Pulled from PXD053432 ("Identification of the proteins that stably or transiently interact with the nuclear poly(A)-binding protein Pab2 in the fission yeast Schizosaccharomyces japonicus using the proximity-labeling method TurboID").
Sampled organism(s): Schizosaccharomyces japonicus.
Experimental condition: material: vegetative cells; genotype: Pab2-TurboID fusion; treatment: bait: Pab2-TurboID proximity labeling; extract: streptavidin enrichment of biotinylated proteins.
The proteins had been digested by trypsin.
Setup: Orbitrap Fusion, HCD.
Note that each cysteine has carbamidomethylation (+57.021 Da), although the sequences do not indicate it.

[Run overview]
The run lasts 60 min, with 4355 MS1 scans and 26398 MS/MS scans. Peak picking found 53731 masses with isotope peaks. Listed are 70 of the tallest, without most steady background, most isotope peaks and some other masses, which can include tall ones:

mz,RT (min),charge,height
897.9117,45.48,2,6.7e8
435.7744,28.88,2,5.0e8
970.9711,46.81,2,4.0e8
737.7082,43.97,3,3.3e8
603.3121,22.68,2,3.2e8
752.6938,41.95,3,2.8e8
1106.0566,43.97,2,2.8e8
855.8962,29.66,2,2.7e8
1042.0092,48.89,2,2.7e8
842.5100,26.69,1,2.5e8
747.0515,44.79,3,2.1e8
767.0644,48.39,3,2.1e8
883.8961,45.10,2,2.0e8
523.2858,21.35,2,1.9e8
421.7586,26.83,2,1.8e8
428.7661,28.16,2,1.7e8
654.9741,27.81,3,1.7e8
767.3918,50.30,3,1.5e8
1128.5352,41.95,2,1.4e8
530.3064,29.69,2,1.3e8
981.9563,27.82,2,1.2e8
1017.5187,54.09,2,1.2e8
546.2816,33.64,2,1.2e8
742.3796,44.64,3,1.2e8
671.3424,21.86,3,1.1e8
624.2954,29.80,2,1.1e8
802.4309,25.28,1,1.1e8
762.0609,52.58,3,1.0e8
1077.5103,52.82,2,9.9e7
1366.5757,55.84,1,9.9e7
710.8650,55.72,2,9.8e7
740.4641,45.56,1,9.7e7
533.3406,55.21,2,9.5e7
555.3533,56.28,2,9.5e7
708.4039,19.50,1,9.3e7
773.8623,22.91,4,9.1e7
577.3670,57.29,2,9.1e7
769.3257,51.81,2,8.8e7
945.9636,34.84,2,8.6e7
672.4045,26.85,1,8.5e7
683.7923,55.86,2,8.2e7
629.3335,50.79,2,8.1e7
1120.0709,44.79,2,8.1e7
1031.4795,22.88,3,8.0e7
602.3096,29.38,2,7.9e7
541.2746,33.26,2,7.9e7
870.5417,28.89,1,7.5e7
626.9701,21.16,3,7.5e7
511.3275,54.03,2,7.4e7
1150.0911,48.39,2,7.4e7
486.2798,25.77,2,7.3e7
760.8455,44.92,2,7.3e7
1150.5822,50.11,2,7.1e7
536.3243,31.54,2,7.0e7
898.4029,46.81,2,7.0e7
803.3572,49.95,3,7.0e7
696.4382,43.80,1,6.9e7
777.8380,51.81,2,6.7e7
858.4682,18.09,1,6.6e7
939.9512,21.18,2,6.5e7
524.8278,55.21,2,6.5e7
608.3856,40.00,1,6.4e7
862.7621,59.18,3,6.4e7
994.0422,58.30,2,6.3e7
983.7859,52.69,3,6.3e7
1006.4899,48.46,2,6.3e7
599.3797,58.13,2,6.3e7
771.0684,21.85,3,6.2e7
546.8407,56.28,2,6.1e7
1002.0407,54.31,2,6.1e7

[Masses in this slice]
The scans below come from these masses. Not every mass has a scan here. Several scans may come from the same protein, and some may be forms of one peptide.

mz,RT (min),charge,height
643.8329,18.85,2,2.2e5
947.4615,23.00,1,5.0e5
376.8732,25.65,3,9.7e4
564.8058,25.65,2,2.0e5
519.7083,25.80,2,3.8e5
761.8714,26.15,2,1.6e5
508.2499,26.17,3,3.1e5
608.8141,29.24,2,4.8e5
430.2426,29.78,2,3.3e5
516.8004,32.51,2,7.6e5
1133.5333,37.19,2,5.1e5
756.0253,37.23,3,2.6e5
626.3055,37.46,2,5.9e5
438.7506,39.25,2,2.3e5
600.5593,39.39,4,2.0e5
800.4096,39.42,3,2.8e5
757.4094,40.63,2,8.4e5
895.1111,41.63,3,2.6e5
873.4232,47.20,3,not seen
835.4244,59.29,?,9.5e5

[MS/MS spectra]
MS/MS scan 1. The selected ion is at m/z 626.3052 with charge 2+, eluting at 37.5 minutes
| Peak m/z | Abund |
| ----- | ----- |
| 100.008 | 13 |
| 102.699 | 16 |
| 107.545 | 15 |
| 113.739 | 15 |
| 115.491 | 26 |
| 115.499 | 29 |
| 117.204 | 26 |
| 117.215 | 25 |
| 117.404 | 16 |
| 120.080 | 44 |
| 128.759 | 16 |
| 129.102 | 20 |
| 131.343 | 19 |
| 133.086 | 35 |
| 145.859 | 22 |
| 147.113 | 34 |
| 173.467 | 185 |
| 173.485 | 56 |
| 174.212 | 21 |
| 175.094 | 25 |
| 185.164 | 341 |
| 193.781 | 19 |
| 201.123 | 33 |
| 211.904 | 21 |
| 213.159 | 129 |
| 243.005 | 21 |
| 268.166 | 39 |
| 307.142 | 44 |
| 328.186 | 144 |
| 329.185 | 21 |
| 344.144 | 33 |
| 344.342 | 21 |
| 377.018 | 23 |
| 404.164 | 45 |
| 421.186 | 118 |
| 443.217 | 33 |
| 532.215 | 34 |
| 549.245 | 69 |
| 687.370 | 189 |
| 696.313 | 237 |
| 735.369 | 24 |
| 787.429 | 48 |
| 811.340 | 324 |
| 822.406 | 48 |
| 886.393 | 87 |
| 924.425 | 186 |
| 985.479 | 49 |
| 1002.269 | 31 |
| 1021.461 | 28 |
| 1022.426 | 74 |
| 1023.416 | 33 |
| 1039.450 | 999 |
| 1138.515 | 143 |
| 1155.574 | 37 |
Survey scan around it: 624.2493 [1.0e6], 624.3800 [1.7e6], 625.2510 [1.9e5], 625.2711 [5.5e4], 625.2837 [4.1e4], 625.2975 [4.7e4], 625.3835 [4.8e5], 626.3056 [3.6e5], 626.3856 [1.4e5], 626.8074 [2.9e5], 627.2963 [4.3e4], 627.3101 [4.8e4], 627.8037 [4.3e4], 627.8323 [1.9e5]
Call: IVDLDFQNCK, 0.99
From: Ubiquitin protease cofactor (nxt3, B6K0U8)
Ion assignments: 120.080 immonium F, 129.102 y1-H2O, 147.113 y1, 185.164 a2, 213.159 b2, 307.142 y2, 328.186 b3, 344.144 int. DLD, 404.164 y3-NH3, 421.186 y3, 532.215 y4-NH3, 549.245 y4, 696.313 y5, 811.340 y6, 924.425 y7, 1022.426 y8-NH3, 1039.450 y8, 1138.515 y9

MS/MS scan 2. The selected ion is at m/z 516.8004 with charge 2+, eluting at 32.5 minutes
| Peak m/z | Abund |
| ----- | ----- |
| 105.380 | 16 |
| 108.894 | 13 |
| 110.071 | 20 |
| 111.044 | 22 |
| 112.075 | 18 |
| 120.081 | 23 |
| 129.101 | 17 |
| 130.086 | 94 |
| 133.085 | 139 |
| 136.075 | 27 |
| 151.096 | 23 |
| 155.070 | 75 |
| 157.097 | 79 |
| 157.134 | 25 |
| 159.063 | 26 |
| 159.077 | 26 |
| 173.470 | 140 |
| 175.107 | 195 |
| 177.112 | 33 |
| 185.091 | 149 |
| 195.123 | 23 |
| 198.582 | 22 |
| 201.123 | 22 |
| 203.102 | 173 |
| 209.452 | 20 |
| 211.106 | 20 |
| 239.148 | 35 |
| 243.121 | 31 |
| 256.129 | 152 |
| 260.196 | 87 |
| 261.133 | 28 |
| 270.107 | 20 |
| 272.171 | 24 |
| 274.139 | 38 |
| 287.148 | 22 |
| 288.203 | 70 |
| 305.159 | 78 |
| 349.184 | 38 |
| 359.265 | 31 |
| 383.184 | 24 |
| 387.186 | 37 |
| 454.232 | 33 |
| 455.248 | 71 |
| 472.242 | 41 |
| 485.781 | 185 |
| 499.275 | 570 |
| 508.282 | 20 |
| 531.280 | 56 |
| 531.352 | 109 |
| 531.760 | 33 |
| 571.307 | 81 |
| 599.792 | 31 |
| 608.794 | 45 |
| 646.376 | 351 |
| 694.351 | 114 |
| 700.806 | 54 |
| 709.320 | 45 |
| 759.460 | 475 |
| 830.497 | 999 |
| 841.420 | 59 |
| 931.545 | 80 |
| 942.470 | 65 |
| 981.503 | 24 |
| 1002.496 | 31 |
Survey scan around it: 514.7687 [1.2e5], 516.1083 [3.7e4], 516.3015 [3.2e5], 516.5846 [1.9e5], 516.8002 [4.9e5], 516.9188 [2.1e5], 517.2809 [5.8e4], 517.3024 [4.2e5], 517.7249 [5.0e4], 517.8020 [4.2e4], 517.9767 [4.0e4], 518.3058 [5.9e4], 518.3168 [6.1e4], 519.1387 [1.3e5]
Call: TTALDTAVLK, 0.99
From: Ubiquitin protease cofactor (nxt3, B6K0U8)
Ion assignments: 129.101 y1-H2O, 130.086 y1-NH3, 175.107 a2, 185.091 b2-H2O, 203.102 b2, 256.129 b3-H2O, 260.196 y2, 274.139 b3, 359.265 y3, 387.186 int. DTAV, 508.282 p-NH3^2, 531.352 y5, 646.376 y6, 759.460 y7, 830.497 y8, 931.545 y9

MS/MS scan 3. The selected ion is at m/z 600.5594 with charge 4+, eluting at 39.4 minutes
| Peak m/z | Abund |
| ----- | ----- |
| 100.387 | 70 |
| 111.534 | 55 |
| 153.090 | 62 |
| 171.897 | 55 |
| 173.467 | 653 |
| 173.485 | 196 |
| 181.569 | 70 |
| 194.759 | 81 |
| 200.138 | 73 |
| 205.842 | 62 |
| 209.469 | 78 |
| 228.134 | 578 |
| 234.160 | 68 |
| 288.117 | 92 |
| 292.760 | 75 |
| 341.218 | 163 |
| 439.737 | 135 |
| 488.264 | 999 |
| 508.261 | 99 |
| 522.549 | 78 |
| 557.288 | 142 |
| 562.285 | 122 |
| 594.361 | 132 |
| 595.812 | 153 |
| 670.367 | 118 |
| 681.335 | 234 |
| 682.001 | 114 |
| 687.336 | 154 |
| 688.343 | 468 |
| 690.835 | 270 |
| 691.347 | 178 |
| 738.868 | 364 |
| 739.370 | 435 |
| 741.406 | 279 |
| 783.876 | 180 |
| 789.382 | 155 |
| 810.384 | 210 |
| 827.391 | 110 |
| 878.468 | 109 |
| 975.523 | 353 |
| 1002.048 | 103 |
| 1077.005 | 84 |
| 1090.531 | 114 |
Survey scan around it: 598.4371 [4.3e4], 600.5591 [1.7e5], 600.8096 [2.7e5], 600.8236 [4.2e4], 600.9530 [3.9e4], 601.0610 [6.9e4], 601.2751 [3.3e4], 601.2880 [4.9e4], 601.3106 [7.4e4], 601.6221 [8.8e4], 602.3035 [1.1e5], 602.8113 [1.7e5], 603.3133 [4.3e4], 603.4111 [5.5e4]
Call: INLPGVNNTTGEVDPHAIHCLK, 0.99
From: Ubiquitin conjugating enzyme Mms2 (mms2, B6K1I8)
Ion assignments: 200.138 a2, 228.134 b2, 288.117 int. TGE, 341.218 b3, 439.737 y7^2, 488.264 y8^2, 557.288 y4, 594.361 b6, 670.367 y5, 688.343 y12^2, 738.868 y13^2, 739.370 y13^2+i, 741.406 y6, 789.382 y14^2, 878.468 y7, 975.523 y8

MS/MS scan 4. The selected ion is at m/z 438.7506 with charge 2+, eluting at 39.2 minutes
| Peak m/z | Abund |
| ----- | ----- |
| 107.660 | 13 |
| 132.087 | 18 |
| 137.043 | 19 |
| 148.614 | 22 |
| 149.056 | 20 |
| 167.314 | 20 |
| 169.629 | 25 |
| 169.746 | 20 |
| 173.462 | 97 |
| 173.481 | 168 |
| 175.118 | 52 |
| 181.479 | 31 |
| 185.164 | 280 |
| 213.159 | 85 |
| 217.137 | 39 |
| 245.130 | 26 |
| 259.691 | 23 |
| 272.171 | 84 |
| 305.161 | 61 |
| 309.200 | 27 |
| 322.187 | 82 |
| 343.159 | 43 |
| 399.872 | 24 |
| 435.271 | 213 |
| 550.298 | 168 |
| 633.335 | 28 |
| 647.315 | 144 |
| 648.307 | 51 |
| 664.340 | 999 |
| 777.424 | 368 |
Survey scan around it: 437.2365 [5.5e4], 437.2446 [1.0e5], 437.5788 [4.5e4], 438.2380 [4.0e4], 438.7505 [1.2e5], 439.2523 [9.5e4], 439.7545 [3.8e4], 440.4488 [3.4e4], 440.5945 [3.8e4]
Call: VLNDIFR, 0.99
From: Ubiquitin protease cofactor (nxt3, B6K0U8)
Ion assignments: 175.118 y1, 185.164 a2, 213.159 b2, 305.161 y2-NH3, 322.187 y2, 343.159 int. LND, 435.271 y3, 550.298 y4, 647.315 y5-NH3, 664.340 y5, 777.424 y6

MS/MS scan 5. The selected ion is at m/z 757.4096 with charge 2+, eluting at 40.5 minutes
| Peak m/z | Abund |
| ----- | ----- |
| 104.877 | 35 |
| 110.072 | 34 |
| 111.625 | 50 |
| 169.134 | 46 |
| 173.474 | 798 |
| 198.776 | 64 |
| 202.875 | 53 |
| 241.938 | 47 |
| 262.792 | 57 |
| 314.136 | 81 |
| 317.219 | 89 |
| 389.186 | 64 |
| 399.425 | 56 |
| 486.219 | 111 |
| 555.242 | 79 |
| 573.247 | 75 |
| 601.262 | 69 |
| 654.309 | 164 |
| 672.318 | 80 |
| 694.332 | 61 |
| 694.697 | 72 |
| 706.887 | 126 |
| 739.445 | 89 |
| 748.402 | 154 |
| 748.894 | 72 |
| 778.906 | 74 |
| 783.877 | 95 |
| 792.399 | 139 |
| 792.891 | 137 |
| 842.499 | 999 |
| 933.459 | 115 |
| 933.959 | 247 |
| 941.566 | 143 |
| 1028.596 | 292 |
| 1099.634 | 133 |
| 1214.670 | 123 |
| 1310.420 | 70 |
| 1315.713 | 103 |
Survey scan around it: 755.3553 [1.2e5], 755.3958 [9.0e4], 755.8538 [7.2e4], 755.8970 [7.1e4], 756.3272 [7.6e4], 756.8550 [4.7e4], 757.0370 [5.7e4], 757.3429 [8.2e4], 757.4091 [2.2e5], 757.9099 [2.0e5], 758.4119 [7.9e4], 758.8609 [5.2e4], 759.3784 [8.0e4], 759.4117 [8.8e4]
Call: TPTDASVPVETVLGK, 0.99
From: Ubiquitin protease cofactor (nxt3, B6K0U8)
Ion assignments: 314.136 int. PTD, 317.219 y3, 486.219 b5, 555.242 b6-H2O, 573.247 b6, 654.309 b7-H2O, 672.318 b7, 706.887 y14^2, 748.402 p-H2O^2, 748.894 p-NH3^2, 842.499 y8, 941.566 y9, 1028.596 y10, 1099.634 y11, 1214.670 y12, 1315.713 y13

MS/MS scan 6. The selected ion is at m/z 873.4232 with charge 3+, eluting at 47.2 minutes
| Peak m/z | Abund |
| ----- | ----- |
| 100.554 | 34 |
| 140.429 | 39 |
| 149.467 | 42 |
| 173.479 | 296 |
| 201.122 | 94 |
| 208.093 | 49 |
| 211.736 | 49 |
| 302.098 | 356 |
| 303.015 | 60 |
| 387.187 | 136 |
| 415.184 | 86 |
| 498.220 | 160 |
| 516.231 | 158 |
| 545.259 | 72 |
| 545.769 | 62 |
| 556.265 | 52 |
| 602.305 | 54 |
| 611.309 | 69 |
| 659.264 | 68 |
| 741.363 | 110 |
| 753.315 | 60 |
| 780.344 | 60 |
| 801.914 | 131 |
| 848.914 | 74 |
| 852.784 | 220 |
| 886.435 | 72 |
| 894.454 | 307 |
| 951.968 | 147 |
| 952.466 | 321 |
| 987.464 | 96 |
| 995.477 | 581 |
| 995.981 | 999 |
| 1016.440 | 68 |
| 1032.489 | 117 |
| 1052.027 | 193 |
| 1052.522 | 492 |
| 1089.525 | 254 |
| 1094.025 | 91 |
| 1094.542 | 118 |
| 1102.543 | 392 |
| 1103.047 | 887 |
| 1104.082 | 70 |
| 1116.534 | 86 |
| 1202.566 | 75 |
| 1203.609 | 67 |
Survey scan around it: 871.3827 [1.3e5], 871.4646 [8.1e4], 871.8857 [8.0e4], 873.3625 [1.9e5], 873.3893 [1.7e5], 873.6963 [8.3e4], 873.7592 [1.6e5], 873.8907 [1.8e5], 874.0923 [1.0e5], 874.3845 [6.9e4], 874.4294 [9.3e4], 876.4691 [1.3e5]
Call: ADDITLSDWNATILGPGHSVHENR, 0.90
From: Ubiquitin conjugating enzyme Mms2 (mms2, B6K1I8)
Ion assignments: 302.098 b3, 387.187 a4, 415.184 b4, 498.220 b5-H2O, 516.231 b5, 545.259 y10^2, 611.309 b6-H2O, 741.363 y6, 894.454 y16^2, 951.968 y17^2, 952.466 y17^2+i, 995.477 y18^2, 995.981 y18^2+i, 1032.489 y9, 1052.027 y19^2, 1089.525 y10, 1094.025 y20-NH3^2, 1102.543 y20^2, 1103.047 y20^2+i

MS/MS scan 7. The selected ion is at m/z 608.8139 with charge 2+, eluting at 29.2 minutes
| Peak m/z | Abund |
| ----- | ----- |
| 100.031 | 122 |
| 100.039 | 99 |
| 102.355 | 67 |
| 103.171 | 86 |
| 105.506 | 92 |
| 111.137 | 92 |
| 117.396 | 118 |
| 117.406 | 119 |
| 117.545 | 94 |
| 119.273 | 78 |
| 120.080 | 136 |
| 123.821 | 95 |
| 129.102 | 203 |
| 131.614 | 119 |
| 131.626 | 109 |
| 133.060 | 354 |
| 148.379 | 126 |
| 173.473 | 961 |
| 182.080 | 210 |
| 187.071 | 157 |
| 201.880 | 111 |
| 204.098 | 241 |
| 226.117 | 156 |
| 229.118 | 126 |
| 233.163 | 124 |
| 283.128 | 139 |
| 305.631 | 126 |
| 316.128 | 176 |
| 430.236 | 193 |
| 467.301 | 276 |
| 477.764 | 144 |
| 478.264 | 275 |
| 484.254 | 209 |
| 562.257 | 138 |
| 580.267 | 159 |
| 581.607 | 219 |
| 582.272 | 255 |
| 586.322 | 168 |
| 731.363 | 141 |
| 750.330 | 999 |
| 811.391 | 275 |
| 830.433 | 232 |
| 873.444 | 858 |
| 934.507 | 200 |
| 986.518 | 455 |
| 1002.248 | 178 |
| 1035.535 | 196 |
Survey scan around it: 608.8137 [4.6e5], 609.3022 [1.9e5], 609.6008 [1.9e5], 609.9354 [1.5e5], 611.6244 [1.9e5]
Call: KLPQPPEGSTY, 0.90
From: Ubiquitin conjugating enzyme Mms2 (mms2, B6K1I8)
Ion assignments: 182.080 y1, 283.128 y2, 467.301 b4, 750.330 y7, 830.433 b8-NH3, 934.507 b9, 1035.535 b10

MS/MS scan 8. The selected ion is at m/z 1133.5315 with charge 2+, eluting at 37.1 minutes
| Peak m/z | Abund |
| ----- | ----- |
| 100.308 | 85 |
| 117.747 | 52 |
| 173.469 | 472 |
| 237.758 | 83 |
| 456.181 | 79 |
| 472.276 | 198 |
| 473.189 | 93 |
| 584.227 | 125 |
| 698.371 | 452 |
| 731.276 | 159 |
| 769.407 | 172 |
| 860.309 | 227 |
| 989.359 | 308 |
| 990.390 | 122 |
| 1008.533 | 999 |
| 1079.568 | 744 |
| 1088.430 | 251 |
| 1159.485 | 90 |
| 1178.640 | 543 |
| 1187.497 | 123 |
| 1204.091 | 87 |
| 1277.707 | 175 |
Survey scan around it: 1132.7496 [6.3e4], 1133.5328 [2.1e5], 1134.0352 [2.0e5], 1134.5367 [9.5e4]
Call: EDVEEEEEVVAPAAAPEPEVK, 0.99
From: Ubiquitin protease cofactor (nxt3, B6K0U8)
Ion assignments: 472.276 y4, 473.189 b4, 584.227 b5-H2O, 698.371 y6, 731.276 b6, 769.407 y7, 860.309 b7, 989.359 b8, 1008.533 y10, 1079.568 y11, 1088.430 b9, 1178.640 y12, 1187.497 b10, 1277.707 y13

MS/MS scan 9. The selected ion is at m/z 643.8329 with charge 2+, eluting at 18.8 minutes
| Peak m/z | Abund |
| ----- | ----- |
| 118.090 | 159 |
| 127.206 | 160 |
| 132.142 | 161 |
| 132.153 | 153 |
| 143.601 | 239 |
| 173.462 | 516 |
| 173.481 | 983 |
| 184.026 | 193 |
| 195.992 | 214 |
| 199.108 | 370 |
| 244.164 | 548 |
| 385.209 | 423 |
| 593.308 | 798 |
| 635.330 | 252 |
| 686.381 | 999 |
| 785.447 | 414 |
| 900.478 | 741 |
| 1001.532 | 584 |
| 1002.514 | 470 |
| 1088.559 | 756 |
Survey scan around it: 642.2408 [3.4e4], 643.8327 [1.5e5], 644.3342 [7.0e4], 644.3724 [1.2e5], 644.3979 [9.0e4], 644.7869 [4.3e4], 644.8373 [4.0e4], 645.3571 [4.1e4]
Call: TPSTDVAAAGTAPK, 0.99
From: Ubiquitin protease cofactor (nxt3, B6K0U8)
Ion assignments: 199.108 b2, 244.164 y2, 593.308 y13^2, 635.330 p-NH3^2, 686.381 y8, 785.447 y9, 900.478 y10, 1001.532 y11, 1088.559 y12

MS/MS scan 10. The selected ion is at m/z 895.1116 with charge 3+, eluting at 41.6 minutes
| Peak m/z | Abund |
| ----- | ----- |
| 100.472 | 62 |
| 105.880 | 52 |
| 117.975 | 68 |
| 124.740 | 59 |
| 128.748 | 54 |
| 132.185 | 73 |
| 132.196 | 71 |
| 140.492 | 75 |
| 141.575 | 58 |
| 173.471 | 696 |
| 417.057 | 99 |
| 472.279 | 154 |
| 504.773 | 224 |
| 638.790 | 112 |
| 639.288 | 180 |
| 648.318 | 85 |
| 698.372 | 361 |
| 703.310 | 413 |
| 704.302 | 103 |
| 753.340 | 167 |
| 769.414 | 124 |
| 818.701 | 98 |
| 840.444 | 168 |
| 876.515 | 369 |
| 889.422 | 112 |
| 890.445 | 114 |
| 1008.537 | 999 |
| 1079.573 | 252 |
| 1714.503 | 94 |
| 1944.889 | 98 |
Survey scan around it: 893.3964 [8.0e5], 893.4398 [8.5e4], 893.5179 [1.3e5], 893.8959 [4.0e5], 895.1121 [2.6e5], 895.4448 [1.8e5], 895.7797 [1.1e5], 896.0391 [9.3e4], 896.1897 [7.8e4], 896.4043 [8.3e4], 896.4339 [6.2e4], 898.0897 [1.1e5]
Call: FLREDVEEEEEVVAPAAAPEPEVK via the M+1 peak, 0.90
From: Ubiquitin protease cofactor (nxt3, B6K0U8)
Ion assignments: 472.279 y4, 504.773 y10^2, 638.790 b10^2, 639.288 b10^2+i, 698.372 y6, 703.310 b11^2, 769.414 y7, 840.444 y8, 1008.537 y10, 1079.573 y11

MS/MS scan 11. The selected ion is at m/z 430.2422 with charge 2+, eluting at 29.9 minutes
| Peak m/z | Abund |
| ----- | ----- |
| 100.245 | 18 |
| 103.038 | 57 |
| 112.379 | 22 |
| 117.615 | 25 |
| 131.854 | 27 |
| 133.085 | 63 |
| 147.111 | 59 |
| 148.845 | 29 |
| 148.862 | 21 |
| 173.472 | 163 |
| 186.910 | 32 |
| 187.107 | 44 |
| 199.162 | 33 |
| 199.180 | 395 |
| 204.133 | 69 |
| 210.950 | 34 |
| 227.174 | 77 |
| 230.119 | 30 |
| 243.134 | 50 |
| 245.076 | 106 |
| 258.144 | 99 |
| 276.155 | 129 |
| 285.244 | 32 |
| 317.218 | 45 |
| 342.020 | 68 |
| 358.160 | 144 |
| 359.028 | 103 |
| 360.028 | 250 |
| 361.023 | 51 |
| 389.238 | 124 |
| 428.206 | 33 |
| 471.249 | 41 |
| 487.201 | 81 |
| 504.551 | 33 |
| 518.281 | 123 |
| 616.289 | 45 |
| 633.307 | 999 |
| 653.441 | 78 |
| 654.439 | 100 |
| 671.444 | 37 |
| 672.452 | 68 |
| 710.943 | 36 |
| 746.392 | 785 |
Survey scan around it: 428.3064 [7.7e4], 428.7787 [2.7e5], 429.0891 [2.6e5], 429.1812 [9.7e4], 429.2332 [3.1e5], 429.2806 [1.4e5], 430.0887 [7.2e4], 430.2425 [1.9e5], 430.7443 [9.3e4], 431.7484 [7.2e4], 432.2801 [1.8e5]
Call: LLDELEK, 0.98
From: Ubiquitin conjugating enzyme Mms2 (mms2, B6K1I8)
Ion assignments: 147.111 y1, 199.180 a2, 227.174 b2, 243.134 int. EL, 245.076 int. DE, 258.144 y2-H2O, 276.155 y2, 358.160 int. LDE, 389.238 y3, 471.249 b4, 487.201 int. DELE, 518.281 y4, 633.307 y5, 746.392 y6

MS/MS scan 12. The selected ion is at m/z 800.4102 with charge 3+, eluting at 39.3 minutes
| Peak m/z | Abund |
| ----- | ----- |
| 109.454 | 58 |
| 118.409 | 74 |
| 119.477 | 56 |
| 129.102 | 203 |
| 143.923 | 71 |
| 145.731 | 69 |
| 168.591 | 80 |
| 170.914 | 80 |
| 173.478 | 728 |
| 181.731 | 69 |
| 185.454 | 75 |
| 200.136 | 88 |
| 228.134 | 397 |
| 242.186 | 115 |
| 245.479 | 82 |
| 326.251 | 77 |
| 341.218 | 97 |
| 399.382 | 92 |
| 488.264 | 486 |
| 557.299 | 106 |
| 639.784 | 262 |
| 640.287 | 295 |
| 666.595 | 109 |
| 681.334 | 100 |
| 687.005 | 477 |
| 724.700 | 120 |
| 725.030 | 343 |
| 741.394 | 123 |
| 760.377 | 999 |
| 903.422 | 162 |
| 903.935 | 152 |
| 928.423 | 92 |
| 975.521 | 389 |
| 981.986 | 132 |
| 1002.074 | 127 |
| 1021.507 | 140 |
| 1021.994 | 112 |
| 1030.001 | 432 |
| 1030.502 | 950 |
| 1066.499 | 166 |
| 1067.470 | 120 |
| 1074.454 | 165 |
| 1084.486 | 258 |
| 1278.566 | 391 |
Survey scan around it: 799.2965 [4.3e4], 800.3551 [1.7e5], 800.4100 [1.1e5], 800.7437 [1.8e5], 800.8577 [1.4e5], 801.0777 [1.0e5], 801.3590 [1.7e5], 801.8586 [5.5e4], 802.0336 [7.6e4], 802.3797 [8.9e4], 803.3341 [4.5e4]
Same neutral mass as scan 3, in a different charge state and at about the same time. Recurring here: scan 3's b2, b3, y6, y8 and y8^2.
Call: INLPGVNNTTGEVDPHAIHCLK, 0.60
From: Ubiquitin conjugating enzyme Mms2 (mms2, B6K1I8), if the peptide is right
Ion assignments: 129.102 y1-H2O, 200.136 a2, 228.134 b2, 242.186 y2-H2O, 341.218 b3, 488.264 y8^2, 687.005 y19^3, 724.700 y20^3, 741.394 y6, 903.422 y16^2, 975.521 y8, 981.986 b19-NH3^2, 1021.507 y19-NH3^2, 1030.001 y19^2, 1030.502 y19^2+i

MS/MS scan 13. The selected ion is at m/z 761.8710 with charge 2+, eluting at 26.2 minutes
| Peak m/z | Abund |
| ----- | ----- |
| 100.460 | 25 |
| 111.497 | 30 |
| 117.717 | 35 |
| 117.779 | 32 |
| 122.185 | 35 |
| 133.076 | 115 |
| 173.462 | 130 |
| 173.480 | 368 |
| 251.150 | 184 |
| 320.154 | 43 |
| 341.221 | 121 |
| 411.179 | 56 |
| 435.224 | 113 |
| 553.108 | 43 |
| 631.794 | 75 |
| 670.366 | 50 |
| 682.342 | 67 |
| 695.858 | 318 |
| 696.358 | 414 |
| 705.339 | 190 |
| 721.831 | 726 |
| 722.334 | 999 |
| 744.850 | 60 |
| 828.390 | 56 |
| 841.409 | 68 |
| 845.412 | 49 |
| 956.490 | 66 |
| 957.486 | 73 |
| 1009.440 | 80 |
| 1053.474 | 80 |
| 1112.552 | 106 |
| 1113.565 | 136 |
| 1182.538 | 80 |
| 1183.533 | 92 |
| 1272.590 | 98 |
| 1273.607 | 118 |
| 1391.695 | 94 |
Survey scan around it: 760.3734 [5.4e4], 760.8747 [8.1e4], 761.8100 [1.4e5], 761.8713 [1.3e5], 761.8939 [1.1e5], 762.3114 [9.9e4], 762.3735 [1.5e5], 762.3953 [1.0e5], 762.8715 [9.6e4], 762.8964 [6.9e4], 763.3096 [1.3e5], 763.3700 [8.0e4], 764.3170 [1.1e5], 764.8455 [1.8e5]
Call: LHCGPIYPDEPPK, 0.99
From: Ubiquitin conjugating enzyme Mms2 (mms2, B6K1I8)
Ion assignments: 251.150 b2, 341.221 y3, 411.179 b3, 682.342 y6, 705.339 y12^2, 828.390 y7-NH3, 841.409 b7, 845.412 y7, 1053.474 b9, 1112.552 y10, 1182.538 b10, 1183.533 b10+i, 1272.590 y11

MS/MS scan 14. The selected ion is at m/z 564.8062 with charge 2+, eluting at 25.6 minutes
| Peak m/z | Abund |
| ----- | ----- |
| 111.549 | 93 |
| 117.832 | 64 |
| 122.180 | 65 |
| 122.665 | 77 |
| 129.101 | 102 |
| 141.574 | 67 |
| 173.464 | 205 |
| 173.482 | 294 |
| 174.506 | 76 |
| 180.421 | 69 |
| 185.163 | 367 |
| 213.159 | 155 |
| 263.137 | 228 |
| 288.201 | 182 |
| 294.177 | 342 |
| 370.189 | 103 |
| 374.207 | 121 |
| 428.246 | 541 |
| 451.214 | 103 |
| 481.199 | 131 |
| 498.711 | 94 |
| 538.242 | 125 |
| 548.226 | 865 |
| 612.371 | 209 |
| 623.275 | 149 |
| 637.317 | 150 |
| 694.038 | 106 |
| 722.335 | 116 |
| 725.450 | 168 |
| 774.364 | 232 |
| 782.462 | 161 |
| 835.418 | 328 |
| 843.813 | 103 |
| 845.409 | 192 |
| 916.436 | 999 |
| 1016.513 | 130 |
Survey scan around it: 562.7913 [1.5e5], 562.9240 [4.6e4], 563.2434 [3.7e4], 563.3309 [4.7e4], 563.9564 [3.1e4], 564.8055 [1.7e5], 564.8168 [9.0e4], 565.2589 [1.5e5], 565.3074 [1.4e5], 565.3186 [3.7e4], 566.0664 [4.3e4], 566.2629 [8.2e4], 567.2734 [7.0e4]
Call: IVAAHVEDFK, 0.99
From: Riboflavin synthase (rib5, B6K2M4)
Ion assignments: 129.101 y1-H2O, 185.163 a2, 213.159 b2, 294.177 y2, 481.199 int. HVED, 538.242 y4, 637.317 y5, 774.364 y6, 835.418 b8, 845.409 y7, 916.436 y8

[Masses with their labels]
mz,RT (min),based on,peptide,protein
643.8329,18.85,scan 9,TPSTDVAAAGTAPK,nxt3
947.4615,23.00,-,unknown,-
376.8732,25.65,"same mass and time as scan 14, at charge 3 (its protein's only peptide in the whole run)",IVAAHVEDFK,rib5 (rests on one peptide)
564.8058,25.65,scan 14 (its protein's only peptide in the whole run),IVAAHVEDFK,rib5 (rests on one peptide)
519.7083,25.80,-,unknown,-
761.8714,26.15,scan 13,LHCGPIYPDEPPK,mms2
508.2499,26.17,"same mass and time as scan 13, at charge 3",LHCGPIYPDEPPK,mms2
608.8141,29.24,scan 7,KLPQPPEGSTY,mms2
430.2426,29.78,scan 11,LLDELEK,mms2
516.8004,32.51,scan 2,TTALDTAVLK,nxt3
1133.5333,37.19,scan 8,EDVEEEEEVVAPAAAPEPEVK,nxt3
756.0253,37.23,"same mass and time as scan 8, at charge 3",EDVEEEEEVVAPAAAPEPEVK,nxt3
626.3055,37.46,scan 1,IVDLDFQNCK,nxt3
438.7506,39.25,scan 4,VLNDIFR,nxt3
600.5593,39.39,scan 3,INLPGVNNTTGEVDPHAIHCLK,mms2
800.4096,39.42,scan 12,INLPGVNNTTGEVDPHAIHCLK (uncertain),"mms2, if the peptide is right"
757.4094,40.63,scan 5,TPTDASVPVETVLGK,nxt3
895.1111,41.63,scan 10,FLREDVEEEEEVVAPAAAPEPEVK via the M+1 peak,nxt3
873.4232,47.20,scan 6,ADDITLSDWNATILGPGHSVHENR,mms2
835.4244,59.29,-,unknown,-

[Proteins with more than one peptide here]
- Scans 1, 2, 4, 5, 8, 9 and 10: 7 peptides of Ubiquitin protease cofactor (nxt3, B6K0U8). These scans cover residues 12-26, 55-64, 113-143 and 171-194 of its 438 residues.
- Scans 3, 6, 7, 11 and 13: 5 peptides of Ubiquitin conjugating enzyme Mms2 (mms2, B6K1I8). These scans cover residues 10-16, 33-56, 62-74, 81-102 and 128-138 of its 138 residues. Scan 12 may belong here too.